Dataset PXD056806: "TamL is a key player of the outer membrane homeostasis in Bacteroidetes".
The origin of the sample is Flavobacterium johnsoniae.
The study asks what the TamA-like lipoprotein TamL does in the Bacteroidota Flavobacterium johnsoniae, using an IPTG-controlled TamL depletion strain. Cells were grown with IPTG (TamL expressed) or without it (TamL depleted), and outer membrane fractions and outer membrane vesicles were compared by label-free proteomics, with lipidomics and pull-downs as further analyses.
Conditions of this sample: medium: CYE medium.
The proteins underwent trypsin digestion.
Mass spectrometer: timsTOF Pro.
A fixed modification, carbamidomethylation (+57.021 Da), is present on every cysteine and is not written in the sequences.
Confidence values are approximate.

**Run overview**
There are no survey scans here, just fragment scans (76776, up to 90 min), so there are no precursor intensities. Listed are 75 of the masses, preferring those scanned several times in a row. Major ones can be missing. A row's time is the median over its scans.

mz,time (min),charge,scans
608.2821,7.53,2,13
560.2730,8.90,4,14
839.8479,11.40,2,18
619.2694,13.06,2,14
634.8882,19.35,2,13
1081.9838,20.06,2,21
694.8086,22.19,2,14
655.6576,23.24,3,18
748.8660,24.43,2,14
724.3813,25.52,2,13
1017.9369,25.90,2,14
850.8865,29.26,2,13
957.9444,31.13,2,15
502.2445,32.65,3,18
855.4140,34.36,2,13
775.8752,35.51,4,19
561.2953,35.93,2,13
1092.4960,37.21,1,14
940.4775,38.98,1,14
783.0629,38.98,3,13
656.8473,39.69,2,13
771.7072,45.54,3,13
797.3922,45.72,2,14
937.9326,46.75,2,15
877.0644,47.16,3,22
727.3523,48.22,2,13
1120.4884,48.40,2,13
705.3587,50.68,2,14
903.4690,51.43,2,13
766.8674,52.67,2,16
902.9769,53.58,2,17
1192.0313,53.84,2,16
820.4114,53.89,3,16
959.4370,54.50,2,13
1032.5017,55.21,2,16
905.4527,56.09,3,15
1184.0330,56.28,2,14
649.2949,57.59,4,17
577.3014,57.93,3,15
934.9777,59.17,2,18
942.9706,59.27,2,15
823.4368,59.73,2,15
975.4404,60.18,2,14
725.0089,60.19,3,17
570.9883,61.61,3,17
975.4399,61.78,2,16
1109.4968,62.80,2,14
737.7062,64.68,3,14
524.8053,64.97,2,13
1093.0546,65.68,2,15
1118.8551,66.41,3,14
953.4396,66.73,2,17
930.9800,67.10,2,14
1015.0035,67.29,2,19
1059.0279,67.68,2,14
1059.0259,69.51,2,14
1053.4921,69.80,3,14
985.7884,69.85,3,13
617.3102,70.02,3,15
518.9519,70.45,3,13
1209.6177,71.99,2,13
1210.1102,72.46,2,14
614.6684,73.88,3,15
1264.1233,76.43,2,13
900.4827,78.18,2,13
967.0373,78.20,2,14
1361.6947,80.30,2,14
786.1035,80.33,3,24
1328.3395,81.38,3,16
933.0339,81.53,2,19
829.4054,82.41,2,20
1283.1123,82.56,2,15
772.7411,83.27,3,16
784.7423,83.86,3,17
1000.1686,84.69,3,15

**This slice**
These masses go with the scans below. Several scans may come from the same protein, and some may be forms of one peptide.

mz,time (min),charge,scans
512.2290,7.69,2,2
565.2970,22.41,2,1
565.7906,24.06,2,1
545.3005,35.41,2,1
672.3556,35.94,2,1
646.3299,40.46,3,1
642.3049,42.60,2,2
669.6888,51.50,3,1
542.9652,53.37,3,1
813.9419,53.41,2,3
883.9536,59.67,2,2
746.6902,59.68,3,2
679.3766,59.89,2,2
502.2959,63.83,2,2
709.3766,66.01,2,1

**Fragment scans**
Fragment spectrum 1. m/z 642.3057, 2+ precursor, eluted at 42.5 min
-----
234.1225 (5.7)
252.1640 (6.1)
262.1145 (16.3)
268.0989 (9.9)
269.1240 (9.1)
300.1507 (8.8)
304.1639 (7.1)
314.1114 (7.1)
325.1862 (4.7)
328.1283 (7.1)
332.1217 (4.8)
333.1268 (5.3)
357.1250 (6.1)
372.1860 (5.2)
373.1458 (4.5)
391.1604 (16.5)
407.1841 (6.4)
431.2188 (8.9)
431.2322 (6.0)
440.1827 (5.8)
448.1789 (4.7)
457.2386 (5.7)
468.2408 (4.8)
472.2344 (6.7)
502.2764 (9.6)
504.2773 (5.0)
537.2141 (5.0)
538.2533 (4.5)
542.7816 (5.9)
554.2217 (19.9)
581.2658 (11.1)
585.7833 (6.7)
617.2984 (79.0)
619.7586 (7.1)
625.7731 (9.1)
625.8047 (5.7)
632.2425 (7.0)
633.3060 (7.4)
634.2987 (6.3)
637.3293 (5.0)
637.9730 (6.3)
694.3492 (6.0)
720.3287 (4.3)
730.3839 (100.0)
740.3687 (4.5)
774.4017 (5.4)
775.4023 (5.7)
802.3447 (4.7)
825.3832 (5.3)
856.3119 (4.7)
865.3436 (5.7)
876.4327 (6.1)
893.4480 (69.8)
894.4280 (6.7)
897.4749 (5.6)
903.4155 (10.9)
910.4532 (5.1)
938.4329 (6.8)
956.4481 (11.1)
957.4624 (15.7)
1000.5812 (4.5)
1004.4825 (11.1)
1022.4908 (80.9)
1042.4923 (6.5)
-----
Annotation: 234.12 -> a2; 262.11 -> b2; 300.15 -> y6-H2O++; 373.15 -> b3-H2O; 391.16 -> b3; 431.23 -> y4; 440.18 -> FEY internal; 502.28 -> y5; 554.22 -> b4; 617.30 -> y6; 633.31 -> precursor-H2O++; 730.38 -> y7; 876.43 -> y8-NH3; 893.45 -> y8; 1004.48 -> y9-H2O; 1022.49 -> y9
Best match: NFEYIDAAGQR, 99%

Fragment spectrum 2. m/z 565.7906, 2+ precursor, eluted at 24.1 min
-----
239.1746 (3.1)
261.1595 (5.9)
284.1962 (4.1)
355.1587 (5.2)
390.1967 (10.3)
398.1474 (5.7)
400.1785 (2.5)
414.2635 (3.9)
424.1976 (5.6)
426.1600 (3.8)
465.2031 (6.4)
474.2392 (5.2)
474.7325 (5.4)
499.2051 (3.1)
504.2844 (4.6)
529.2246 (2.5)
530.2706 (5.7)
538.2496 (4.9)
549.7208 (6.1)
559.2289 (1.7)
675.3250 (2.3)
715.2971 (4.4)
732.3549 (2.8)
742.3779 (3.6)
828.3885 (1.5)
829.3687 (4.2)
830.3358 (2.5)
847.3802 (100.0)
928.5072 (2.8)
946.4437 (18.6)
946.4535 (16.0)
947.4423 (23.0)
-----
Annotation: 261.16 -> y2; 284.20 -> b3; 390.20 -> y3; 424.20 -> y8++; 530.27 -> y10++; 675.33 -> y6; 732.35 -> y7; 829.37 -> y8-H2O; 847.38 -> y8; 946.44 -> y9
Best match: AIVN(deam)GGDIENK, 99%

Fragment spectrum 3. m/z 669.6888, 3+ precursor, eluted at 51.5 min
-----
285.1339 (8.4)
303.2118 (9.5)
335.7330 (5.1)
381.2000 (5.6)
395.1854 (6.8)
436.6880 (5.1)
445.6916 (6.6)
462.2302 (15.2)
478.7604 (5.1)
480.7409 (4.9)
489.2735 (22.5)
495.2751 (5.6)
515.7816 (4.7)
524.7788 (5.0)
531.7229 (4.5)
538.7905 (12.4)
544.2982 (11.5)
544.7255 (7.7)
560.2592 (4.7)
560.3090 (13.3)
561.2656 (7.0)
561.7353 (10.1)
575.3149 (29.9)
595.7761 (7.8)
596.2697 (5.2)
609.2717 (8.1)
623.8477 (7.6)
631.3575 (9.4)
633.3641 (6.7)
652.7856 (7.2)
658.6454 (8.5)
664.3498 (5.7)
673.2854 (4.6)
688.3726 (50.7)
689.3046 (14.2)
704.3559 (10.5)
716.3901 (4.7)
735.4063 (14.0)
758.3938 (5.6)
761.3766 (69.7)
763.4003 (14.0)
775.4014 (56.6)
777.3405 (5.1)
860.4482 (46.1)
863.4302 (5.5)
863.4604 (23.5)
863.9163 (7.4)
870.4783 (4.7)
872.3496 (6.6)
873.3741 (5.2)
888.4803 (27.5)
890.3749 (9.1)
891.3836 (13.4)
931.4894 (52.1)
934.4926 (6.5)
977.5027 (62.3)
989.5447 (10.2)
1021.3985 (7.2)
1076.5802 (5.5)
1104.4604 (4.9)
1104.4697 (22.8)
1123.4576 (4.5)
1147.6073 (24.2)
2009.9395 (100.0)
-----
Annotation: 381.20 -> y7++; 462.23 -> y4; 480.74 -> b9-NH3++; 515.78 -> y10++; 538.79 -> b10++; 560.31 -> b5-NH3; 575.31 -> y5; 623.85 -> b12++; 704.36 -> y6; 735.41 -> b7; 761.38 -> y7; 860.45 -> y8; 863.46 -> b8; 931.49 -> y9; 977.50 -> b9; 1076.58 -> b10; 1147.61 -> b11
Best match: KAITYSAQNVAVGELSEAR, 99%
Likely also present: HFQFESNMTLSGAAADKR/3 at m/z 670.66, with 285.13 -> b2; 303.21 -> y2; 560.26 -> b4; 688.37 -> y7; 689.30 -> b5; 775.40 -> y8; 890.37 -> b7

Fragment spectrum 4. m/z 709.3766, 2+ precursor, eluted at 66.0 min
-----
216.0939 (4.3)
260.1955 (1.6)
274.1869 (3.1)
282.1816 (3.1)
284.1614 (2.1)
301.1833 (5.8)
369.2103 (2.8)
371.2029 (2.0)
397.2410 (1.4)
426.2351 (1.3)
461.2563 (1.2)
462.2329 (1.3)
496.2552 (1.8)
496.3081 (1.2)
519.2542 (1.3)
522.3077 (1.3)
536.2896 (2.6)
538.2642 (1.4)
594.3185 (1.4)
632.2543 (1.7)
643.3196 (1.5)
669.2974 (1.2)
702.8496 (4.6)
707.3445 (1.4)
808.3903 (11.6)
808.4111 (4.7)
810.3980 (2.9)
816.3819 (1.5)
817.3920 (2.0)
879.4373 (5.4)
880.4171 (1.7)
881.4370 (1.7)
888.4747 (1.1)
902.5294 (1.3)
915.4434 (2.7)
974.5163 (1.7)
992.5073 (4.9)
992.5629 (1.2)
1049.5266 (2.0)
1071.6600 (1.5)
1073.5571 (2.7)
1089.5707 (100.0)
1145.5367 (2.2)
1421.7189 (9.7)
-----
Annotation: 216.09 -> b3; 274.19 -> y2; 282.18 -> PLA internal; 371.20 -> y3-H2O; 426.24 -> b5; 519.25 -> y4-NH3; 536.29 -> y4; 707.34 -> y6; 808.39 -> y7; 808.41 -> b9-NH3; 879.44 -> y8; 974.52 -> y9-H2O; 992.51 -> y9; 1089.57 -> y10
Best match: SAGIPLATNGFDVR, 99%

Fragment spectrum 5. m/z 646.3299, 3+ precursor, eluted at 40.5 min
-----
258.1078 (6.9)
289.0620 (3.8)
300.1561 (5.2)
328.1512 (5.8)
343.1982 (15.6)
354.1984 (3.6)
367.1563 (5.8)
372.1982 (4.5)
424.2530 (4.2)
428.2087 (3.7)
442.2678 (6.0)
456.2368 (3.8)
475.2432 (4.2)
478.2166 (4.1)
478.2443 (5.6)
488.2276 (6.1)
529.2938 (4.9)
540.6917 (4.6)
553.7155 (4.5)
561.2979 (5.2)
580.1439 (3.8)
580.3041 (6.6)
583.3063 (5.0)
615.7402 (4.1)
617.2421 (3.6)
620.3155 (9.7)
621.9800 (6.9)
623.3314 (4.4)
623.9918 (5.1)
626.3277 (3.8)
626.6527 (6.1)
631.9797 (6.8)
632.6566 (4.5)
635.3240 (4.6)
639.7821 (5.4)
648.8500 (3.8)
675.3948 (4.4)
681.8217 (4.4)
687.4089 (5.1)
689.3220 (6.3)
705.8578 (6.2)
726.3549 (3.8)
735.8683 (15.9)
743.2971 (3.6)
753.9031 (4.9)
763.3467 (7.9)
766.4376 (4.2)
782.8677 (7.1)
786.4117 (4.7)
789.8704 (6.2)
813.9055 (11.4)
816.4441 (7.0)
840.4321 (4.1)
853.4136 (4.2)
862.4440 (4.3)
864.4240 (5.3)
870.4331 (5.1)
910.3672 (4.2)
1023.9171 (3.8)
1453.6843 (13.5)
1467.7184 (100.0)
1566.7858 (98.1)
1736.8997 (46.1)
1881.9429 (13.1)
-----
Annotation: 258.11 -> b3; 300.16 -> EGI internal; 620.32 -> y10++; 705.86 -> y12++; 766.44 -> y6; 840.43 -> y15++; 1467.72 -> y13; 1566.79 -> y14; 1736.90 -> y16
Best match: AEGIVGGNAMDRHNLNLR, 90%

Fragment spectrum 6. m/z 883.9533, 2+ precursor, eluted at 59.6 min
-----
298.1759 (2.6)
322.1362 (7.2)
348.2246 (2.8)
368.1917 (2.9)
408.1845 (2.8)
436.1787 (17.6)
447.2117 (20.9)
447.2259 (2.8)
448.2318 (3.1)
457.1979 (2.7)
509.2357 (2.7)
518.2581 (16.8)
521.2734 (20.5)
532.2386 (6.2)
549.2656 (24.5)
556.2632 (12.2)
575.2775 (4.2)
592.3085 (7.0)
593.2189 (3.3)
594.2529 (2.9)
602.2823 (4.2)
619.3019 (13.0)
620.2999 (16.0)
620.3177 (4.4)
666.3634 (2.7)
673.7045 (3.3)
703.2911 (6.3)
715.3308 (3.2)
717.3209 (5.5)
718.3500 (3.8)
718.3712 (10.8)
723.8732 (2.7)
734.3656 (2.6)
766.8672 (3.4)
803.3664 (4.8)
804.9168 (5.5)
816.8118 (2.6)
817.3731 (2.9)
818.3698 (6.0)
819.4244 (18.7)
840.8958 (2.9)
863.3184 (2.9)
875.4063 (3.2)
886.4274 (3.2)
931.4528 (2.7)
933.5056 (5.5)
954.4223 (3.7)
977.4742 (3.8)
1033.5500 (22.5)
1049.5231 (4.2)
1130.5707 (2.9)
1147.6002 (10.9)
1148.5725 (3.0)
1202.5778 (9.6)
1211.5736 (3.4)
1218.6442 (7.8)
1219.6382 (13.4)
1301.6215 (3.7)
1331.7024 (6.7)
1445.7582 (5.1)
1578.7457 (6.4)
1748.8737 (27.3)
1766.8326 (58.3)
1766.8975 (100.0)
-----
Annotation: 322.14 -> b3; 408.18 -> a4; 436.18 -> b4; 447.23 -> y4; 518.26 -> y5; 521.27 -> a5; 532.24 -> b5-NH3; 549.27 -> b5; 592.31 -> a6; 602.28 -> b6-H2O; 619.30 -> y6; 620.30 -> b6; 666.36 -> y13++; 717.32 -> b7-NH3; 718.37 -> y7; 804.92 -> y15++; 817.37 -> b8-H2O; 818.37 -> b8-NH3; 819.42 -> y8; 931.45 -> b9-NH3; 1033.55 -> y10; 1049.52 -> b10; 1130.57 -> b11-H2O; 1147.60 -> y11; 1148.57 -> b11; 1218.64 -> y12; 1331.70 -> y13; 1445.76 -> y14; 1766.90 -> precursor
Best match: TGYNLANTLTVTAGNEK, 99%

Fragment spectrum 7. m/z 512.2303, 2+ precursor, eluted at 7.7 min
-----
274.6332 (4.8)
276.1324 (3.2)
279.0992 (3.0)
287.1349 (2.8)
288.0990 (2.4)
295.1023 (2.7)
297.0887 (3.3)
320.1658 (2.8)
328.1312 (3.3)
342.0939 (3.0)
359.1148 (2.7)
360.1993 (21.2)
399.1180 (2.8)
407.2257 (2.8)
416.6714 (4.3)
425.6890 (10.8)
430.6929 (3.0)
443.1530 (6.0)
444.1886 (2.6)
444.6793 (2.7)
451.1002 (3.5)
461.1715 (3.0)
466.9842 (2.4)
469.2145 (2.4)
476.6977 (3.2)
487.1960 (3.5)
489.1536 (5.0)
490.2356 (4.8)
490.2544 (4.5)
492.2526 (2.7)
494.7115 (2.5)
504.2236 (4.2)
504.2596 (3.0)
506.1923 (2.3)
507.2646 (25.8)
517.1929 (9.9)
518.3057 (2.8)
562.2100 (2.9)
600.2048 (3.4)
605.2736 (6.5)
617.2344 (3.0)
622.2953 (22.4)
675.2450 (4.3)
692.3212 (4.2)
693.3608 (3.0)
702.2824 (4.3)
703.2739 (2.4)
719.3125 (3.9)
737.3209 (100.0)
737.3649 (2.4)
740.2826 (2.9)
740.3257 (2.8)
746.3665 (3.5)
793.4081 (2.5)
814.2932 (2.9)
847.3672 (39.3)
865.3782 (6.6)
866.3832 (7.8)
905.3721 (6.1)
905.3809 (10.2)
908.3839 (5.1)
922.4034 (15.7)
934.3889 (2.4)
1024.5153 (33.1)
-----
Annotation: no assignments
Best match: unidentified

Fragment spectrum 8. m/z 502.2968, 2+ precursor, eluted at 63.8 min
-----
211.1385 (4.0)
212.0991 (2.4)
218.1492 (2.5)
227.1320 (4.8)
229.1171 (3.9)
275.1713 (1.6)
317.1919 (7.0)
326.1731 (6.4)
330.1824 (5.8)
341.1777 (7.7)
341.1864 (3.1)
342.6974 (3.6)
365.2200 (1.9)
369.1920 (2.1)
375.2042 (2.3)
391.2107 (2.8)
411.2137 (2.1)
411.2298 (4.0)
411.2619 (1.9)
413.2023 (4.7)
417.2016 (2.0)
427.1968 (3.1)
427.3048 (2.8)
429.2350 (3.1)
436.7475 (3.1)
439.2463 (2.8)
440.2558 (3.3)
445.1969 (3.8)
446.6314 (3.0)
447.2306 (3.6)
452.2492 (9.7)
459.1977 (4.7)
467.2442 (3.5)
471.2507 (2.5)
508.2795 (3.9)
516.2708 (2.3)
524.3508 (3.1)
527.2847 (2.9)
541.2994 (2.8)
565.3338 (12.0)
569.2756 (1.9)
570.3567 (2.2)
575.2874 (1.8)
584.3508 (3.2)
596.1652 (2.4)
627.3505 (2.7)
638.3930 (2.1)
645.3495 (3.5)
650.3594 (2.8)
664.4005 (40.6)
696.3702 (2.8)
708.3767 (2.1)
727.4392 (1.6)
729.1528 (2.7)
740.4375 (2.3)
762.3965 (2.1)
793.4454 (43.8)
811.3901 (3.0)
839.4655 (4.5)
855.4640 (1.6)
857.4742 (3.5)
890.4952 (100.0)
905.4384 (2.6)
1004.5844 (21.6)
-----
Annotation: 218.15 -> y2; 229.12 -> EV internal; 326.17 -> PEV internal; 365.22 -> y3; 429.24 -> EVIS internal; 436.75 -> y8-H2O++; 452.25 -> y4; 565.33 -> y5; 664.40 -> y6; 793.45 -> y7; 839.47 -> b8-H2O; 857.47 -> b8; 890.50 -> y8
Best match: LPEVISFAK, 99%

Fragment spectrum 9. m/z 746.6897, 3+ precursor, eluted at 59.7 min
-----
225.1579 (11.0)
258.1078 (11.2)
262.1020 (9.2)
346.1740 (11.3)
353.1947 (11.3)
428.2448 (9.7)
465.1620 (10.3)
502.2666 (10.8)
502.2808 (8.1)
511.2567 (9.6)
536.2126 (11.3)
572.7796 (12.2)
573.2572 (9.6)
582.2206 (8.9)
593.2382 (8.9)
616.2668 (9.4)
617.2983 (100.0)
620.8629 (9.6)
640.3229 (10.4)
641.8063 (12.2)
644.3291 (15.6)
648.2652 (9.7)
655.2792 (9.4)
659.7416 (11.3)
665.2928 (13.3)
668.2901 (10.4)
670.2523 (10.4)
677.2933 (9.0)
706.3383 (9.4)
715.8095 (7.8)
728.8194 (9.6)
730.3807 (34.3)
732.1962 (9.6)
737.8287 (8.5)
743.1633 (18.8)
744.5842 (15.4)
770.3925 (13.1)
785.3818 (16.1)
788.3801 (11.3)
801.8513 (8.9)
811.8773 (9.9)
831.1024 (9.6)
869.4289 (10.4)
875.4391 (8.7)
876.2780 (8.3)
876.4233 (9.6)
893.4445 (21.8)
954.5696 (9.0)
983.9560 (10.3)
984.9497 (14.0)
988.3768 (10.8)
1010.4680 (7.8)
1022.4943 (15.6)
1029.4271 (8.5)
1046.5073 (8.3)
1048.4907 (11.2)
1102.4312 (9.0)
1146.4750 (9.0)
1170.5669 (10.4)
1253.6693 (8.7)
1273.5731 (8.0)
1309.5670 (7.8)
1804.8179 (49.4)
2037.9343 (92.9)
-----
Compared with scan 1, this peptide measures about 954.45 Da heavier. The peaks in common include scan 1's y5, y6, y7, y8 and y9.
Annotation: 258.11 -> DAA internal; 502.27 -> y5; 617.30 -> y6; 706.34 -> y12++; 730.38 -> y7; 875.44 -> y8-H2O; 876.42 -> y8-NH3; 893.44 -> y8; 983.96 -> y16++; 1010.47 -> y17-H2O++; 1022.49 -> y9; 2037.93 -> y17
Best match: SIAYNDYKNFEYIDAAGQR, 90%

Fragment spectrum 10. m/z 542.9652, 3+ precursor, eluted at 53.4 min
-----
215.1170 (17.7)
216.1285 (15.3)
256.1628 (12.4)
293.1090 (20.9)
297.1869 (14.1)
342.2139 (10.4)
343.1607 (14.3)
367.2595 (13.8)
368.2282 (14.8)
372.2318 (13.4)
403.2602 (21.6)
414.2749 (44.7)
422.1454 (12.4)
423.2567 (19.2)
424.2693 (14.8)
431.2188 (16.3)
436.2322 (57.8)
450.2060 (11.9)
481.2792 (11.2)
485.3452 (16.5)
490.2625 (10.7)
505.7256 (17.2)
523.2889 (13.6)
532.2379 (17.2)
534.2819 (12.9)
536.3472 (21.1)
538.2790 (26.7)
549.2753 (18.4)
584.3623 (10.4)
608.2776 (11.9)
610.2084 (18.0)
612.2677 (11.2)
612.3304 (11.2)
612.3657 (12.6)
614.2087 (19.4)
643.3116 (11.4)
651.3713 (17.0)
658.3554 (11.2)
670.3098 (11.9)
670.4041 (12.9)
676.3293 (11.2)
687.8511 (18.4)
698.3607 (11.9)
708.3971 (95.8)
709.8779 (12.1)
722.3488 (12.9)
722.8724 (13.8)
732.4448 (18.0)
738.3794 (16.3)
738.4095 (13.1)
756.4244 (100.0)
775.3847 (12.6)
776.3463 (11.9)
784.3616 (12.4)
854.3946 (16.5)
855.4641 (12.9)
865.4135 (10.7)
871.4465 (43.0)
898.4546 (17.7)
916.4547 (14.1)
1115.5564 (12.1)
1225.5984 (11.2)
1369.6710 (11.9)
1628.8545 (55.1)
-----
Annotation: 297.19 -> b3-H2O; 343.16 -> VGGE internal; 414.27 -> b4; 423.26 -> y3; 436.23 -> y7++; 536.35 -> y4; 651.37 -> y5; 708.40 -> y6; 738.41 -> b8-H2O; 756.42 -> b8; 871.45 -> y7
Best match: SKVVVGGEYGDLYIK, 90%

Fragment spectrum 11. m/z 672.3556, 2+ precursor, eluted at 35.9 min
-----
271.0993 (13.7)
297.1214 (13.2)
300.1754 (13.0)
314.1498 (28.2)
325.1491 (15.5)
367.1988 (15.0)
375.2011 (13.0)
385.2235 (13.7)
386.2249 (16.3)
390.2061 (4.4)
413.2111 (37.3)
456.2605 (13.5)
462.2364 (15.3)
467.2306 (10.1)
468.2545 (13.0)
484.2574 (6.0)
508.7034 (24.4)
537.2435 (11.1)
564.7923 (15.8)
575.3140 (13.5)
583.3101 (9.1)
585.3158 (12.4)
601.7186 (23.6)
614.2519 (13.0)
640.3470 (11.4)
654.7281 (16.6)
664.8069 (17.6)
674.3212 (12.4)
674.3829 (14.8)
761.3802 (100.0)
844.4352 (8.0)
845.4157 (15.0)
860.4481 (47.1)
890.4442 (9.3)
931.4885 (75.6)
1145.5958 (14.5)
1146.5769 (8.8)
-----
Compared with scan 3, the neutral mass is about 663.35 Da lighter. Shared peaks include scan 3's y4, y5, y7, y8 and y9. Shifted by that mass: scan 3's b9 to 314.15 (b3 here), b11 to 484.26 (b5 here).
Annotation: 297.12 -> b3-NH3; 314.15 -> b3; 375.20 -> y3; 385.22 -> a4; 413.21 -> b4; 456.26 -> a5; 462.24 -> y4; 467.23 -> b5-NH3; 484.26 -> b5; 575.31 -> y5; 583.31 -> b6; 640.35 -> b7; 761.38 -> y7; 860.45 -> y8; 931.49 -> y9
Best match: AQNVAVGELSEAR, 90%

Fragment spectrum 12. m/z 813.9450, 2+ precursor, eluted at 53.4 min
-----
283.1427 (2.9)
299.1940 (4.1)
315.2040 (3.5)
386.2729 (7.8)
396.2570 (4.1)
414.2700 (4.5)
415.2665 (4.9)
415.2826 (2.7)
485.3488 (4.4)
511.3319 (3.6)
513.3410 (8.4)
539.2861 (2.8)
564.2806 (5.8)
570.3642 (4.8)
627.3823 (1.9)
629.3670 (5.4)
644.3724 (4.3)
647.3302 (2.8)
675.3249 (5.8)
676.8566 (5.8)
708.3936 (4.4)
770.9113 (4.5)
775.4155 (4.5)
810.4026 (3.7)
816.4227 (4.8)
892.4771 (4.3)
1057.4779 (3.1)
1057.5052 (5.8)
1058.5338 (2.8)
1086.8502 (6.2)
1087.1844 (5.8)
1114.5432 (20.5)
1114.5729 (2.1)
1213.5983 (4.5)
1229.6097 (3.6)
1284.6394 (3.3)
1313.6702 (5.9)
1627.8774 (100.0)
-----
Annotation: 315.20 -> b3; 396.26 -> b4-H2O; 414.27 -> b4; 485.35 -> a5; 513.34 -> b5; 570.36 -> b6; 627.38 -> b7; 708.39 -> y6; 1057.51 -> y9; 1114.54 -> y10; 1213.60 -> y11
Best match: SKVVVGGEYGDLYIK, 90%

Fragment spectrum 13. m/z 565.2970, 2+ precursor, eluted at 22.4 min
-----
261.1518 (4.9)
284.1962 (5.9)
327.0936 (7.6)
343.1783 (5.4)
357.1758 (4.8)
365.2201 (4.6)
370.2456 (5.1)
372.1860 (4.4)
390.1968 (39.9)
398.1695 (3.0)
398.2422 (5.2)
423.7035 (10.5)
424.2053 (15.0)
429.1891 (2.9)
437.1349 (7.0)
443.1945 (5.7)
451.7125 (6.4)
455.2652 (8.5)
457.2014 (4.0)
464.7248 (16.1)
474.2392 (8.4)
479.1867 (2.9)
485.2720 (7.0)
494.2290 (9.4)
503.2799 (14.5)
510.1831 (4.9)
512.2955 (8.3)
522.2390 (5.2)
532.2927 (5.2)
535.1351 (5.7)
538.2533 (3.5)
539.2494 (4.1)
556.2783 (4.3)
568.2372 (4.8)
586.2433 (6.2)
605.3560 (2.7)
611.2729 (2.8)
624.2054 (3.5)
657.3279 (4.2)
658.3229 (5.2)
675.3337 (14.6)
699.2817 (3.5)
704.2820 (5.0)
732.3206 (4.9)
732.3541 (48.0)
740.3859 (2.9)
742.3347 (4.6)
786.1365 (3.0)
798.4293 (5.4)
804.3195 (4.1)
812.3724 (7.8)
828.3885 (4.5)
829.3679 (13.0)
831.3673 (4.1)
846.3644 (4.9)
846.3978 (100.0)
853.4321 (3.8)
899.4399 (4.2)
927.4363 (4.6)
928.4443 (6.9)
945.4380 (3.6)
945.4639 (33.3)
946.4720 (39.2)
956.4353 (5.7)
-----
Compared with scan 2, this peptide measures about 0.99 Da lighter. Recurring here: that scan's b3, y2, y3, y6 and y7. Moved by the same mass, divided by the ion's charge: scan 2's y8 to 846.40, y8++ to 423.70, y9 to 945.46.
Annotation: 261.15 -> y2; 284.20 -> b3; 357.18 -> IEN internal; 370.25 -> a4; 372.19 -> y3-H2O; 390.20 -> y3; 398.24 -> b4; 423.70 -> y8++; 455.27 -> b5; 464.72 -> y9-NH3++; 485.27 -> y4-H2O; 503.28 -> y4; 657.33 -> y6-H2O; 675.33 -> y6; 732.35 -> y7; 740.39 -> b8; 828.39 -> y8-H2O; 829.37 -> y8-NH3; 846.40 -> y8; 927.44 -> y9-H2O; 928.44 -> y9-NH3; 945.46 -> y9; 946.47 -> y9 isotope
Best match: AIVNGGDIENK, 99%

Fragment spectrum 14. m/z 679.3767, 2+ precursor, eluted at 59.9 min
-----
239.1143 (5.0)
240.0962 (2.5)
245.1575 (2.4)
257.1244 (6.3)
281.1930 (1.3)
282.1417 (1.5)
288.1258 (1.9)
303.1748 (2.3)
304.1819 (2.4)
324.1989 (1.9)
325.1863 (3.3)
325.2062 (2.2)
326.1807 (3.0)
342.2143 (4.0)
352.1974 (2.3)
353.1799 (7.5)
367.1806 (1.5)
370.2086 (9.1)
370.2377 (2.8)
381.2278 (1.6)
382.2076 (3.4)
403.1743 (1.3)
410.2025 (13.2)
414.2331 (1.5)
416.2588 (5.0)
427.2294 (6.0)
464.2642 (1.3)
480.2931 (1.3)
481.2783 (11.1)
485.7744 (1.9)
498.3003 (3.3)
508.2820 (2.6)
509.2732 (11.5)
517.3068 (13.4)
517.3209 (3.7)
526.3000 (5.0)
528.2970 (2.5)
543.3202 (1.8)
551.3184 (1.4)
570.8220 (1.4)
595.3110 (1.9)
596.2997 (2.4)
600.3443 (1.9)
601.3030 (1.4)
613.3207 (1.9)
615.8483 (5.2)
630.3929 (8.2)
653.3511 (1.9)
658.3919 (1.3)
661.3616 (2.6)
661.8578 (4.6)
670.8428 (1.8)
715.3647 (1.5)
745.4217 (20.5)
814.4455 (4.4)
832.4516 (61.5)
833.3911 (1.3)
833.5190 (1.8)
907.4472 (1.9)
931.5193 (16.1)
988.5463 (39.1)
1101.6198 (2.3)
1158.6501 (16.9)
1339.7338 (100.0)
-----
Annotation: 239.11 -> b3-H2O; 240.10 -> b3-NH3; 257.12 -> b3; 303.17 -> y3; 342.21 -> a4; 352.20 -> b4-H2O; 353.18 -> b4-NH3; 370.21 -> b4; 410.20 -> b5-NH3; 416.26 -> y4; 427.23 -> b5; 485.77 -> y10-H2O++; 498.30 -> a6; 508.28 -> b6-H2O; 509.27 -> b6-NH3; 517.31 -> y5; 526.30 -> b6; 551.32 -> y11++; 570.82 -> y12-H2O++; 595.31 -> b7-H2O; 596.30 -> b7-NH3; 613.32 -> b7; 630.39 -> y6; 745.42 -> y7; 814.45 -> y8-H2O; 832.45 -> y8; 931.52 -> y9; 988.55 -> y10; 1101.62 -> y11; 1158.65 -> y12
Best match: QAGLGVSDITLAGR, 99%

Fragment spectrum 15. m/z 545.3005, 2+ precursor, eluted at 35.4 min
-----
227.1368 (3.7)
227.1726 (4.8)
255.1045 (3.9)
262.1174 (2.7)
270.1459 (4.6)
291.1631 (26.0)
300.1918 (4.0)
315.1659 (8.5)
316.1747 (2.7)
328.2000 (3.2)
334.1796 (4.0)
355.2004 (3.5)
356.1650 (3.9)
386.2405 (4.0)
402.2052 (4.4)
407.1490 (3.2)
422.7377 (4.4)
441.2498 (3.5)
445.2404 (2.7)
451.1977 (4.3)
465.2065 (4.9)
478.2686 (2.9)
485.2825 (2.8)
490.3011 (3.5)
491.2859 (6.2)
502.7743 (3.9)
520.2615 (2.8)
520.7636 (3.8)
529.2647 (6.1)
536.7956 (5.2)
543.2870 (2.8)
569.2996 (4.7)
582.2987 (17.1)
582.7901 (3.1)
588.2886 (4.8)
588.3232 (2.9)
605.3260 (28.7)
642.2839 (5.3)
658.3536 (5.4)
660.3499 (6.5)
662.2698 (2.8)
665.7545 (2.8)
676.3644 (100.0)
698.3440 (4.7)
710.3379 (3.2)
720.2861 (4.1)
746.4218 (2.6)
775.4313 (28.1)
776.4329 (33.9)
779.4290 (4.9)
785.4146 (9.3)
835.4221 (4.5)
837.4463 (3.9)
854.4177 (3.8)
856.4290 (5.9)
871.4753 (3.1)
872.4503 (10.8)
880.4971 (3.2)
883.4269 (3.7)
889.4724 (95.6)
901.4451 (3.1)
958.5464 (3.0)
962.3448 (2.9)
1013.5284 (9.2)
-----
Annotation: 291.16 -> y3; 315.17 -> b3; 386.24 -> y4-H2O; 445.24 -> y9++; 491.29 -> y5; 605.33 -> y6; 658.35 -> y7-H2O; 676.36 -> y7; 775.43 -> y8; 872.45 -> y9-NH3; 889.47 -> y9
Best match: SLNVANSLSGK, 99%

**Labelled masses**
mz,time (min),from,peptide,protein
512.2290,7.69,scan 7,not assigned,-
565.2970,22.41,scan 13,AIVNGGDIENK,SusC-like TonB-dependent receptor (A5FI95)
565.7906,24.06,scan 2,AIVN(deam)GGDIENK,SusC-like TonB-dependent receptor (A5FI95)
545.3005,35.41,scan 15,SLNVANSLSGK,SusC-like TonB-dependent receptor (A5FI95)
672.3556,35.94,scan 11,AQNVAVGELSEAR,SusC-like TonB-dependent receptor (A5FI95)
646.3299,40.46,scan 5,AEGIVGGNAMDRHNLNLR,SusC-like TonB-dependent receptor (A5FI95)
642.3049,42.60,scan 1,NFEYIDAAGQR,SusC-like TonB-dependent receptor (A5FI95)
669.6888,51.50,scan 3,KAITYSAQNVAVGELSEAR,SusC-like TonB-dependent receptor (A5FI95)
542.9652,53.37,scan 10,SKVVVGGEYGDLYIK,SusC-like TonB-dependent receptor (A5FI95)
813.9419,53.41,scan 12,SKVVVGGEYGDLYIK,SusC-like TonB-dependent receptor (A5FI95)
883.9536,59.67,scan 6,TGYNLANTLTVTAGNEK,SusC-like TonB-dependent receptor (A5FI95)
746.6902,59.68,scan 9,SIAYNDYKNFEYIDAAGQR,SusC-like TonB-dependent receptor (A5FI95)
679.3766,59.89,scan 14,QAGLGVSDITLAGR,SusC-like TonB-dependent receptor (A5FI95)
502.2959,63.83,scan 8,LPEVISFAK,SusC-like TonB-dependent receptor (A5FI95)
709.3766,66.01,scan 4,SAGIPLATNGFDVR,SusC-like TonB-dependent receptor (A5FI95)

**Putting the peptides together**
- Scans 1, 2, 3, 4, 5, 6, 8, 9, 10, 11, 12, 13, 14 and 15: 12 peptides of SusC-like TonB-dependent receptor (Fjoh_2043, A5FI95). These scans cover residues 118-147, 335-351, 363-380, 423-441, 644-652, 744-754, 805-819, 833-846 and 889-902 of its 1028 residues.